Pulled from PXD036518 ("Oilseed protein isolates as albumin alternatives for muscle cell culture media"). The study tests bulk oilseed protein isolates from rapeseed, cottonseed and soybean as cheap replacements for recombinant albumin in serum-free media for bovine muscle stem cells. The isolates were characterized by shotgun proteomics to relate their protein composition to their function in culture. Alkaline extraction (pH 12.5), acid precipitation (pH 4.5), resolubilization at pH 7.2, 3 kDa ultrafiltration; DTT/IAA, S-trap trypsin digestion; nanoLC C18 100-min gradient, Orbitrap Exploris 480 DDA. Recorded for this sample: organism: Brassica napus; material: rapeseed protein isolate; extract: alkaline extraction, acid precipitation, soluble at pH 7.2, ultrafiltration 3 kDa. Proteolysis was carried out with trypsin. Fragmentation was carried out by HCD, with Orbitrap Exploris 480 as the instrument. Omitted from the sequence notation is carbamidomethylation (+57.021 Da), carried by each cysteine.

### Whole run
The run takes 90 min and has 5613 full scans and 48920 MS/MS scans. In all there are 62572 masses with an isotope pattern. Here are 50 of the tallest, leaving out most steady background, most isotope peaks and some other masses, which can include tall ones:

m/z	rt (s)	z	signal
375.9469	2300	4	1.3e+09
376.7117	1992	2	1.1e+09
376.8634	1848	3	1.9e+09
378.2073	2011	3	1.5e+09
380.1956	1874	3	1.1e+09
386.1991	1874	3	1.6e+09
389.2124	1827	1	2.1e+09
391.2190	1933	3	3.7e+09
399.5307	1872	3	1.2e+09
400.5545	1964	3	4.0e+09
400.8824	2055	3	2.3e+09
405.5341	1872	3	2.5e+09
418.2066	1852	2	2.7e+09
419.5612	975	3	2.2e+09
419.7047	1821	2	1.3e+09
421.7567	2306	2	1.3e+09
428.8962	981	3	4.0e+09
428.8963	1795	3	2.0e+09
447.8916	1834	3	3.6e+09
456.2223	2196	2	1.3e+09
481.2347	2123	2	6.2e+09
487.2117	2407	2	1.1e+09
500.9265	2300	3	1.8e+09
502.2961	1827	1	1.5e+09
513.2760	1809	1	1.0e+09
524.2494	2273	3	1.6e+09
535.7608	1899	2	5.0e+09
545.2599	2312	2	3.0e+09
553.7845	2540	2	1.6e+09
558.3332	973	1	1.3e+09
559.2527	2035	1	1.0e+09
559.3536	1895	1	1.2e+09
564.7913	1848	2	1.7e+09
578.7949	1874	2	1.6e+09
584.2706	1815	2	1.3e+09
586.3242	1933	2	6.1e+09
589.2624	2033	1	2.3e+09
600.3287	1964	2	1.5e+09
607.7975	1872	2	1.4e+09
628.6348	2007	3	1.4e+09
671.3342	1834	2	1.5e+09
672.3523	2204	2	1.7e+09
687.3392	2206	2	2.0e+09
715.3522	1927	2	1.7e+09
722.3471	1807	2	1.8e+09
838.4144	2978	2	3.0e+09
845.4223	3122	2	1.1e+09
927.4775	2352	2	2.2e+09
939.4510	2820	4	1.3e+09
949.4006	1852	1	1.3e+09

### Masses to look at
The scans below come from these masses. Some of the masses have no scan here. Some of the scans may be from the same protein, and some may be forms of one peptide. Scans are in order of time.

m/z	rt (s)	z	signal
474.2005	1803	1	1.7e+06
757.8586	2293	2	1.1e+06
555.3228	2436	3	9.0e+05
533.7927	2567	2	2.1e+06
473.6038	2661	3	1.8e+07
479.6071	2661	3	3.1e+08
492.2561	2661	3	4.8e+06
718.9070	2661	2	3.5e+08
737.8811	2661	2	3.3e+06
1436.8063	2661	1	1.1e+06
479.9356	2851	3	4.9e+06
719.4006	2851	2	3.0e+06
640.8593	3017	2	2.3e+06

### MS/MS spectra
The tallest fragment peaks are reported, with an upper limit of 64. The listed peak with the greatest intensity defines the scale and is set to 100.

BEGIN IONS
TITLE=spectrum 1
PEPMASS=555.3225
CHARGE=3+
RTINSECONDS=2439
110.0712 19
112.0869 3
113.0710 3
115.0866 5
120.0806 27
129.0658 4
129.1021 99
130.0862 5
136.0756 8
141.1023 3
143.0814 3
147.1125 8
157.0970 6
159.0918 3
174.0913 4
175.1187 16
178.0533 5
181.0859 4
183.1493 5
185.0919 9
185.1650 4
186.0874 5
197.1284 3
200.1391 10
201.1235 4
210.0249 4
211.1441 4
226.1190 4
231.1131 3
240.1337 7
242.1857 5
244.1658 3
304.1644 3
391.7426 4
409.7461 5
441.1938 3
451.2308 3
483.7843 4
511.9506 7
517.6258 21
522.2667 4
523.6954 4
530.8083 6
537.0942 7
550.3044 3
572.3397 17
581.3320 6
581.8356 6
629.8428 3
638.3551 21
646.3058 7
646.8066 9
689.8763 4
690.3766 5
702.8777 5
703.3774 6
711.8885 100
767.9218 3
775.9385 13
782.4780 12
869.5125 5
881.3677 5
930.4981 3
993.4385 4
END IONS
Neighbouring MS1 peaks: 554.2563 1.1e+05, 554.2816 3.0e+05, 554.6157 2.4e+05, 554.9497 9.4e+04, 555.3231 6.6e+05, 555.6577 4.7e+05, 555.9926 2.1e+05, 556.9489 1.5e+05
Best candidate: IKFNTLETTLTRAR
Est. probability: 0.99
Source protein: Cruciferin CRU1 (CRU1, P33525)
Peak labels: 711.8885: y12²⁺; 120.0806: Imm-F; 638.3551: y11²⁺; 517.6258: y13³⁺; 175.1187: y1; 775.9385: y13²⁺; 581.8356: b10²⁺ iso1; 581.3320: b10²⁺; 703.3774: y12-NH3²⁺; 530.8083: y9²⁺; 409.7461: y7²⁺; 242.1857: b2; 702.8777: y12-H2O²⁺; 930.4981: b8-NH3; 629.8428: y11-NH3²⁺; 112.0869: Imm-R-NH3

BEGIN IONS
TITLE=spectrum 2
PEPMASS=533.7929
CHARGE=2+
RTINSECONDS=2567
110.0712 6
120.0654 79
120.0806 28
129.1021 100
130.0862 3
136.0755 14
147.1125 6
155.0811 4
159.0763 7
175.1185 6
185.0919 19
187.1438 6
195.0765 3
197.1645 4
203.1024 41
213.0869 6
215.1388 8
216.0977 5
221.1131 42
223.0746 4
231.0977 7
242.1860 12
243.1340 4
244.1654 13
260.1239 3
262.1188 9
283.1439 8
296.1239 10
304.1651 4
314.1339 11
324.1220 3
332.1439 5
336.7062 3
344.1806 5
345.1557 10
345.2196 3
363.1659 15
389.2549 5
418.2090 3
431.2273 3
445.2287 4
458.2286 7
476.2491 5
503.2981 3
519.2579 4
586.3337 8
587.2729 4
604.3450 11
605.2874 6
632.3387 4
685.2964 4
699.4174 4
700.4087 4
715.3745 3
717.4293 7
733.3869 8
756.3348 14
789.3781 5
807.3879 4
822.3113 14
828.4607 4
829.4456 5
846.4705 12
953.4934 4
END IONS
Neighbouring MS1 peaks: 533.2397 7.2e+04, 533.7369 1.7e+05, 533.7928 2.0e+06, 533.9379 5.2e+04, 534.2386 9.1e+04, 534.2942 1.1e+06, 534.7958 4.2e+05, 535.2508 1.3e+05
Best candidate: IKFNTLETT
Est. probability: 0.99
Source protein: Cruciferin CRU1 (CRU1, P33525)
Peak labels: 120.0654: y1; 221.1131: y2; 203.1024: y2-H2O; 120.0806: Imm-F; 363.1659: int FNT; 242.1860: b2; 846.4705: b7; 604.3450: b5; 345.1557: int FNT-H2O; 262.1188: int FN; 586.3337: b5-H2O; 215.1388: int TL; 717.4293: b6; 231.0977: int ET; 187.1438: int TL-CO; 213.0869: int ET-H2O; 829.4456: b7-NH3; 344.1806: int TLE; 476.2491: int FNTL; 332.1439: y3-H2O; 389.2549: b3; 216.0977: int NT; 243.1340: int LE; 953.4934: y8; 699.4174: b6-H2O; 828.4607: b7-H2O; 445.2287: y4-H2O; 807.3879: y7-H2O; 700.4087: b6-NH3; 503.2981: b4

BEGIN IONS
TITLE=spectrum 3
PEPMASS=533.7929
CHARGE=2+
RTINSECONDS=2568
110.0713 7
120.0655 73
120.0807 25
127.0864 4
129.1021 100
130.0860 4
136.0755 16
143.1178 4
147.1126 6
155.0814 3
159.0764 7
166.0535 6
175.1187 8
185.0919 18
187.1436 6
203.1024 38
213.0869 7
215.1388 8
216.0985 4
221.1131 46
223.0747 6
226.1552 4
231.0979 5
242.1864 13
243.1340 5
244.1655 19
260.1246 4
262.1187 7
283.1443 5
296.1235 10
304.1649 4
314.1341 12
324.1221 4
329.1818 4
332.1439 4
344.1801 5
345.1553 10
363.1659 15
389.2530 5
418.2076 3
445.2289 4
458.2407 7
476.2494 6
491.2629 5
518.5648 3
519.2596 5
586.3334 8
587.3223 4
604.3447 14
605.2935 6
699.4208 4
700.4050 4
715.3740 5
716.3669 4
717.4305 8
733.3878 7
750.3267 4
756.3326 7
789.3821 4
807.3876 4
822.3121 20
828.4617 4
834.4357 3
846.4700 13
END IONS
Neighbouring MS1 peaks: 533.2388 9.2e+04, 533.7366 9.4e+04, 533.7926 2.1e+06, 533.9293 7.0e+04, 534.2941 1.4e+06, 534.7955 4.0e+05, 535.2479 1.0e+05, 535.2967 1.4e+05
The same precursor as scan 2 and at about the same time. Recurring here: scan 2's b2, b3, b5, b6, b7, y1 and y2.
Best candidate: IKFNTLETT
Est. probability: 0.98
Source protein: Cruciferin CRU1 (CRU1, P33525)
Peak labels: 120.0655: y1; 221.1131: y2; 203.1024: y2-H2O; 120.0807: Imm-F; 363.1659: int FNT; 604.3447: b5; 242.1864: b2; 846.4700: b7; 345.1553: int FNT-H2O; 717.4305: b6; 586.3334: b5-H2O; 476.2494: int FNTL; 344.1801: int TLE; 389.2530: b3; 491.2629: int KFNT; 699.4208: b6-H2O; 332.1439: y3-H2O; 828.4617: b7-H2O; 329.1818: int NTL; 807.3876: y7-H2O; 587.3223: b5-NH3; 445.2289: y4-H2O; 700.4050: b6-NH3

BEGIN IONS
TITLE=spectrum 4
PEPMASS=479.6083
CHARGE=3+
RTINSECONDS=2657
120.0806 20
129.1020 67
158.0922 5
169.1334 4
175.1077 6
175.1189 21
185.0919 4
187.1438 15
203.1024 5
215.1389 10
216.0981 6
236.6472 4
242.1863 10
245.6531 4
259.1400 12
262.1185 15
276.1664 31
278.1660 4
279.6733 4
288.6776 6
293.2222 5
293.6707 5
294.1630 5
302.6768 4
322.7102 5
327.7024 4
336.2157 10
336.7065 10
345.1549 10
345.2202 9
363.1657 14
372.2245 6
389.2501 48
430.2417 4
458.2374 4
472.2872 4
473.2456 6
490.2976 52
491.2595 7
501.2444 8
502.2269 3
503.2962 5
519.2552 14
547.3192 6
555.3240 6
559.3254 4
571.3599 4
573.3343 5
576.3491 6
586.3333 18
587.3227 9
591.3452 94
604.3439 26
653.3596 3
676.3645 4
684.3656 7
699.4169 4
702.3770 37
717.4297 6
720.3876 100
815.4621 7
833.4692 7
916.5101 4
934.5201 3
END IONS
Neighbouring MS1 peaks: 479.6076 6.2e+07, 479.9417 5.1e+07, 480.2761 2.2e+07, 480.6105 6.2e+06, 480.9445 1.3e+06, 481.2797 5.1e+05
Against scan 2, this peptide measures about 370.23 Da heavier. The peaks in common include that scan's b2, b3, b4, b5 and b6. Moved by the same mass: that scan's y1 to 490.2976 (y4 here), y2 to 591.3452 (y5 here).
Best candidate: IKFNTLETTLTR
Est. probability: 0.98
Source protein: Cruciferin CRU1 (CRU1, P33525)
Peak labels: 720.3876: y6; 591.3452: y5; 490.2976: y4; 389.2501: b3; 702.3770: y6-H2O; 276.1664: y2; 604.3439: b5; 175.1189: y1; 120.0806: Imm-F; 586.3333: b5-H2O; 187.1438: int TL-CO; 262.1185: int FN; 363.1657: int FNT; 259.1400: y2-NH3; 345.1549: int FNT-H2O; 215.1389: int TL; 242.1863: b2; 587.3227: b5-NH3; 491.2595: int KFNT; 815.4621: y7-H2O; 833.4692: y7; 175.1077: int TT-CO; 216.0981: int NT; 372.2245: b3-NH3; 717.4297: b6; 576.3491: a5; 573.3343: y5-H2O; 203.1024: int TT; 158.0922: y1-NH3; 503.2962: b4; 293.6707: b5-H2O²⁺; 294.1630: b5-NH3²⁺; 699.4169: b6-H2O; 245.6531: y4²⁺; 472.2872: y4-H2O; 302.6768: b5²⁺; 236.6472: y4-H2O²⁺; 916.5101: y8-H2O; 185.0919: int TT-H2O; 653.3596: y11-H2O²⁺; 934.5201: y8

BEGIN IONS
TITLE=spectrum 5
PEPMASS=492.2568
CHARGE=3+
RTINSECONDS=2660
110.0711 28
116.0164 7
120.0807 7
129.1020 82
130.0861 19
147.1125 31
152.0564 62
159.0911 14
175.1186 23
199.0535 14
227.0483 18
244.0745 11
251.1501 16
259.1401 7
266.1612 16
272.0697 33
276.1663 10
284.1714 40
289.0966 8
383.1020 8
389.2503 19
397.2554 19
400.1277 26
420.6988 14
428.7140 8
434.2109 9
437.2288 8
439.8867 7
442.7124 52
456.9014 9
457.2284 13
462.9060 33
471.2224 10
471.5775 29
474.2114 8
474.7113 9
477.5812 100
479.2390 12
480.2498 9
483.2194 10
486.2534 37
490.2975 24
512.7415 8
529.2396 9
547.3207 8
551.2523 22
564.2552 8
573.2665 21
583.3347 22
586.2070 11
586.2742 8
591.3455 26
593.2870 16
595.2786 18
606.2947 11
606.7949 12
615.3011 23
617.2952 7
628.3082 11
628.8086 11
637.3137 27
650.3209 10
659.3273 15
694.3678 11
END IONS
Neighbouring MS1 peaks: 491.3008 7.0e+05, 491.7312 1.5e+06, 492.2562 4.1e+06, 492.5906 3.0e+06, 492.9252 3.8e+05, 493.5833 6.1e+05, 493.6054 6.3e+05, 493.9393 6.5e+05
Relative to scan 4, the neutral mass is about 37.95 Da heavier. Shared peaks include scan 4's b3, y1, y2, y4 and y5.
Best candidate: IKFNTLETTLTR and a calcium ion in place of two protons (+37.947 Da), position not fixed by the fragments
Est. probability: 0.90
Source protein: Cruciferin CRU1 (CRU1, P33525)
Peak labels: 442.7124: b7²⁺; 486.2534: precursor-H2O³⁺; 591.3455: y5; 490.2975: y4; 175.1186: y1; 389.2503: b3; 276.1663: y2; 120.0807: Imm-F; 617.2952: y10²⁺; 259.1401: y2-NH3

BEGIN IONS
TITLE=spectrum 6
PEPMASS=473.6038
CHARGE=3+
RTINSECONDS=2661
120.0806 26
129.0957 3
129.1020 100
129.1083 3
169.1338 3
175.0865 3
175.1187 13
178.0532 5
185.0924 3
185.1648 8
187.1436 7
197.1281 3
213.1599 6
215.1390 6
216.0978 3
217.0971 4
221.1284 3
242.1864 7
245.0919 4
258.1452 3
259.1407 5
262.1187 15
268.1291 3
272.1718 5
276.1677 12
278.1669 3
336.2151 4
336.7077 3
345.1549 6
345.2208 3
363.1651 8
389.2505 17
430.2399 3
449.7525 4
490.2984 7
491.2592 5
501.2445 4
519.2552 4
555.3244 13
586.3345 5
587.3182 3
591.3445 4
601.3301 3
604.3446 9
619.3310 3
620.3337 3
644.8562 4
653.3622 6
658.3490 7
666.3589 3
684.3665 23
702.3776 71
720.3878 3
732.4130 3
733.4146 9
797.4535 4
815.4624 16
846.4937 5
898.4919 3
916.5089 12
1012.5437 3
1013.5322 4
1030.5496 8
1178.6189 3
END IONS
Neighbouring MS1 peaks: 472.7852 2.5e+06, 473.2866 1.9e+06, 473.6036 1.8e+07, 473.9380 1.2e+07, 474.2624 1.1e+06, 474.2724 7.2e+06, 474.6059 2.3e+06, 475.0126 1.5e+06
Compared with scan 4, this peptide measures about 18.01 Da lighter. Shared peaks include scan 4's b2, b3, b5, y1, y2, y4 and y5. Moved by the same mass: scan 4's y6 to 702.3776, y7 to 815.4624, y8 to 916.5089.
Best candidate: IKFNTLE(-18.01)TTLTR
Est. probability: 0.75
Close rivals: IKFNTLET(-18.01)TLTR (0.15)
Same sequence; the site is what is uncertain.
Source protein: Cruciferin CRU1 (CRU1, P33525)
Peak labels, taking the likeliest candidate: 702.3776: y6; 120.0806: Imm-F; 684.3665: y6-H2O; 389.2505: b3; 815.4624: y7; 262.1187: int FN; 175.1187: y1; 916.5089: y8; 276.1677: y2; 604.3446: b5; 1030.5496: b9; 363.1651: int FNT; 242.1864: b2; 187.1436: int TL-CO; 490.2984: y4; 215.1390: int TL; 345.1549: int FNT-H2O; 653.3622: y11²⁺; 586.3345: b5-H2O; 259.1407: y2-NH3; 491.2592: int KFNT; 591.3445: y5; 1013.5322: b9-NH3; 449.7525: y8-H2O²⁺; 797.4535: y7-H2O; 587.3182: b5-NH3; 1012.5437: b9-H2O; 898.4919: y8-H2O; 216.0978: int NT; 197.1281: int TL-H2O

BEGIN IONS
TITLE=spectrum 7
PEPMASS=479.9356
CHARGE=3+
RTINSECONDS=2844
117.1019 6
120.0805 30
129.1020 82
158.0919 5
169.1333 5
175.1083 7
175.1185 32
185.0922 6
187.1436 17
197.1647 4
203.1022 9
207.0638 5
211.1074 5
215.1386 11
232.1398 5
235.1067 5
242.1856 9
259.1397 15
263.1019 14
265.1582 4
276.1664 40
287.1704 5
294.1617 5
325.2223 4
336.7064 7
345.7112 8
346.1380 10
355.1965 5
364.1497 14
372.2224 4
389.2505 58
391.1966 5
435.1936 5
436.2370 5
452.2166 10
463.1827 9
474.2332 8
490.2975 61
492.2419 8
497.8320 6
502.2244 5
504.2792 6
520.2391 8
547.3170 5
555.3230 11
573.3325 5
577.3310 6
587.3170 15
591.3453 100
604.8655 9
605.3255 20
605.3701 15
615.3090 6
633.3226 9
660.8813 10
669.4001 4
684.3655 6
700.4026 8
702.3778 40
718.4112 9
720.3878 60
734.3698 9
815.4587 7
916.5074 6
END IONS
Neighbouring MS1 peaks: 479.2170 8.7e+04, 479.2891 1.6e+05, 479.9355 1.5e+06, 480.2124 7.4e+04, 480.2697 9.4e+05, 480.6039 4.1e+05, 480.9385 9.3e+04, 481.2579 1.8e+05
Relative to scan 4, the neutral mass is about 0.98 Da heavier. The peaks in common include scan 4's b2, b3, y1, y2, y4, y5 and y6. Shifted by that mass: scan 4's b4 to 504.2792, b5 to 605.3255, b6 to 718.4112.
Best candidate: IKFN(+0.98)TLETTLTR
Est. probability: 0.95
Source protein: Cruciferin CRU1 (CRU1, P33525)
Peak labels: 591.3453: y5; 490.2975: y4; 720.3878: y6; 389.2505: b3; 702.3778: y6-H2O; 276.1664: y2; 175.1185: y1; 120.0805: Imm-F; 605.3255: b5; 187.1436: int TL-CO; 259.1397: y2-NH3; 587.3170: b5-H2O; 263.1019: int FN(+0.98); 364.1497: int FN(+0.98)T; 215.1386: int TL; 346.1380: int FN(+0.98)T-H2O; 203.1022: int TT; 718.4112: b6; 242.1856: b2; 492.2419: int KFN(+0.98)T; 700.4026: b6-H2O; 175.1083: int TT-CO; 815.4587: y7-H2O; 577.3310: a5; 185.0922: int TT-H2O; 504.2792: b4; 916.5074: y8-H2O; 158.0919: y1-NH3; 235.1067: int FN(+0.98)-CO; 391.1966: int KFN(+0.98); 294.1617: b5-H2O²⁺; 287.1704: y5-H2O²⁺; 573.3325: y5-H2O

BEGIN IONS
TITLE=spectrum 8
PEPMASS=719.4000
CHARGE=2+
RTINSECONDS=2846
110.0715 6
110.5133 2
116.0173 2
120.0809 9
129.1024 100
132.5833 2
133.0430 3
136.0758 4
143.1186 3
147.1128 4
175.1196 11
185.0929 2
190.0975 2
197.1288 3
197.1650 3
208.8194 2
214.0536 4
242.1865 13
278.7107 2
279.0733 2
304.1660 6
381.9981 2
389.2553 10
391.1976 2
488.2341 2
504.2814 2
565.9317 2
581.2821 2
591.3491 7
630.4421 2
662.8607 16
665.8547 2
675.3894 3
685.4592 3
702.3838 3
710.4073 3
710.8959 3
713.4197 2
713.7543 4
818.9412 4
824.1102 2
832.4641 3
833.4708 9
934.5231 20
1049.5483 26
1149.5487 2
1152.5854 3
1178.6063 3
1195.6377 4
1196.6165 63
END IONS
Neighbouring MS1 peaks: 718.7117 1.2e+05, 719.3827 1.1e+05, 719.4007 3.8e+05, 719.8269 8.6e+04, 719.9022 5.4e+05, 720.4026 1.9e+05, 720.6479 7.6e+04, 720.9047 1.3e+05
The same neutral mass as scan 7, in a different charge state and at about the same time. Shared peaks include scan 7's b2, b3, b4, y1 and y5.
Best candidate: IKFN(+0.98)TLETTLTR
Est. probability: 0.99
Source protein: Cruciferin CRU1 (CRU1, P33525)
Peak labels: 1196.6165: y10; 1049.5483: b9; 934.5231: y8; 662.8607: y11²⁺; 242.1865: b2; 175.1196: y1; 389.2553: b3; 120.0809: Imm-F; 833.4708: y7; 591.3491: y5; 702.3838: y6-H2O; 1178.6063: y10-H2O; 710.8959: precursor-NH3²⁺; 504.2814: b4; 391.1976: int KFN(+0.98)

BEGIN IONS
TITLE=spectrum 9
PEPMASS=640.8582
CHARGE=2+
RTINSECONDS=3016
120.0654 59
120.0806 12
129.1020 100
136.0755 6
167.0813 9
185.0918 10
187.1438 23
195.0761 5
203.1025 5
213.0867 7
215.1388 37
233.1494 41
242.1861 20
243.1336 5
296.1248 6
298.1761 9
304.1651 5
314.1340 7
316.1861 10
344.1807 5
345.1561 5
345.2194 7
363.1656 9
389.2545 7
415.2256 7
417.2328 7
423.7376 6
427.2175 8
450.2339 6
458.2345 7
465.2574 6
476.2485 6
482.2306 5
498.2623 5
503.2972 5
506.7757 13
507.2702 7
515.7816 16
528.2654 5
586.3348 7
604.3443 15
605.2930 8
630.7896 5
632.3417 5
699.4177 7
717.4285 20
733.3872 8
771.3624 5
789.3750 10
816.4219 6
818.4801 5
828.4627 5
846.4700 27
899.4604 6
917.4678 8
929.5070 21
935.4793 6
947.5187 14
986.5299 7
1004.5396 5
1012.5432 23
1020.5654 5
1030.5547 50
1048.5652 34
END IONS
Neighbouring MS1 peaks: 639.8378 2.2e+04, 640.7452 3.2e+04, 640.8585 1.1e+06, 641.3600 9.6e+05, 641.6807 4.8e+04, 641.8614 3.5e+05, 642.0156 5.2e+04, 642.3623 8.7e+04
Against scan 4, this peptide measures about 156.10 Da lighter. The peaks in common include scan 4's b2, b3, b4, b5 and b6. Moved by the same mass: scan 4's y2 to 120.0654 (y1 here).
Best candidate: IKFNTLETTLT
Est. probability: 0.99
Source protein: Cruciferin CRU1 (CRU1, P33525)
Peak labels: 120.0654: y1; 1030.5547: b9-H2O; 233.1494: y2; 215.1388: y2-H2O; 1048.5652: b9; 846.4700: b7; 929.5070: b8-H2O; 717.4285: b6; 242.1861: b2; 515.7816: b9-H2O²⁺; 604.3443: b5; 947.5187: b8; 120.0806: Imm-F; 316.1861: y3-H2O; 185.0918: int TT-H2O; 363.1656: int FNT; 389.2545: b3; 586.3348: b5-H2O; 699.4177: b6-H2O; 417.2328: y4-H2O; 415.2256: b7-NH3²⁺; 465.2574: b8-H2O²⁺; 476.2485: int FNTL; 423.7376: b7²⁺; 632.3417: precursor-NH3²⁺; 818.4801: a7; 503.2972: b4; 828.4627: b7-H2O; 203.1025: int TT; 243.1336: int LE; 345.1561: int FNT-H2O; 1020.5654: a9; 344.1807: int TLE

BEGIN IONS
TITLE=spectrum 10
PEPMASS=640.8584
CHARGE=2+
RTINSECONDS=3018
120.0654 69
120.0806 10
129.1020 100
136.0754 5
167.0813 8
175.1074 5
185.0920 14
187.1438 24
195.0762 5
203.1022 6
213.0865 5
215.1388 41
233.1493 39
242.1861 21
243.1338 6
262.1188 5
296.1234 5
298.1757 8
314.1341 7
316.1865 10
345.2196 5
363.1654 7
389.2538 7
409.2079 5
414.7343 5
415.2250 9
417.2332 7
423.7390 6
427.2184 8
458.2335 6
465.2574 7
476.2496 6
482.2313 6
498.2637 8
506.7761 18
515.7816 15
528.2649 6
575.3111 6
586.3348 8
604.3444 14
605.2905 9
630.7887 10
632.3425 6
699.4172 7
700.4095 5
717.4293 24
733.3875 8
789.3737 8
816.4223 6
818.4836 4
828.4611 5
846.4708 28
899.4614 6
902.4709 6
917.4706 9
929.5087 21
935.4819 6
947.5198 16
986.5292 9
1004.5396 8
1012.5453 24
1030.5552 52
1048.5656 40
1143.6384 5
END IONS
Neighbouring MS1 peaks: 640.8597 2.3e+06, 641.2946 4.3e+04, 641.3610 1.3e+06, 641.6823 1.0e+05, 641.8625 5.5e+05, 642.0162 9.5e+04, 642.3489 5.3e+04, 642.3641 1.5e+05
Same precursor as scan 9 and at about the same time. Shared peaks include that scan's b5, b6, b7, b7²⁺, b8, b9, y1 and y2.
Best candidate: IKFNTLETTLT
Est. probability: 0.99
Source protein: Cruciferin CRU1 (CRU1, P33525)
Peak labels: 120.0654: y1; 1030.5552: b9-H2O; 215.1388: y2-H2O; 1048.5656: b9; 233.1493: y2; 846.4708: b7; 717.4293: b6; 929.5087: b8-H2O; 242.1861: b2; 947.5198: b8; 515.7816: b9-H2O²⁺; 185.0920: int TT-H2O; 604.3444: b5; 316.1865: y3-H2O; 120.0806: Imm-F; 415.2250: b7-NH3²⁺; 586.3348: b5-H2O; 363.1654: int FNT; 699.4172: b6-H2O; 417.2332: y4-H2O; 465.2574: b8-H2O²⁺; 389.2538: b3; 476.2496: int FNTL; 423.7390: b7²⁺; 632.3425: precursor-NH3²⁺; 203.1022: int TT; 243.1338: int LE; 575.3111: y10-H2O²⁺; 828.4611: b7-H2O; 262.1188: int FN; 414.7343: b7-H2O²⁺; 175.1074: int TT-CO; 1143.6384: b10-H2O

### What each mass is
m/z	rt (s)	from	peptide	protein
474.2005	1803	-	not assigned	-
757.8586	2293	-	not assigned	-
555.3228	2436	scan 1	IKFNTLETTLTRAR	CRU1
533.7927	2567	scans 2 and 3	IKFNTLETT	CRU1
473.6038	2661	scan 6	IKFNTLE(-18.01)TTLTR (site uncertain)	CRU1
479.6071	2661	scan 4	IKFNTLETTLTR	CRU1
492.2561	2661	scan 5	IKFNTLETTLTR with a calcium ion in place of two protons (+37.947 Da) (unlocalised)	CRU1
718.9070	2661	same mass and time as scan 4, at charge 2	IKFNTLETTLTR	CRU1
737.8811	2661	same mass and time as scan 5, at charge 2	IKFNTLETTLTR and a calcium ion in place of two protons (+37.947 Da), position not fixed by the fragments	CRU1
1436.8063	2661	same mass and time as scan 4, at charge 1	IKFNTLETTLTR	CRU1
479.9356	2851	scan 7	IKFN(+0.98)TLETTLTR	CRU1
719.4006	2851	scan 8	IKFN(+0.98)TLETTLTR	CRU1
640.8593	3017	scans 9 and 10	IKFNTLETTLT	CRU1

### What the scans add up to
- Scans 1, 2, 3, 4, 5, 6, 7, 8, 9 and 10: 4 peptides of Cruciferin CRU1 (CRU1, P33525). These scans cover residues 483-496 of its 509 residues.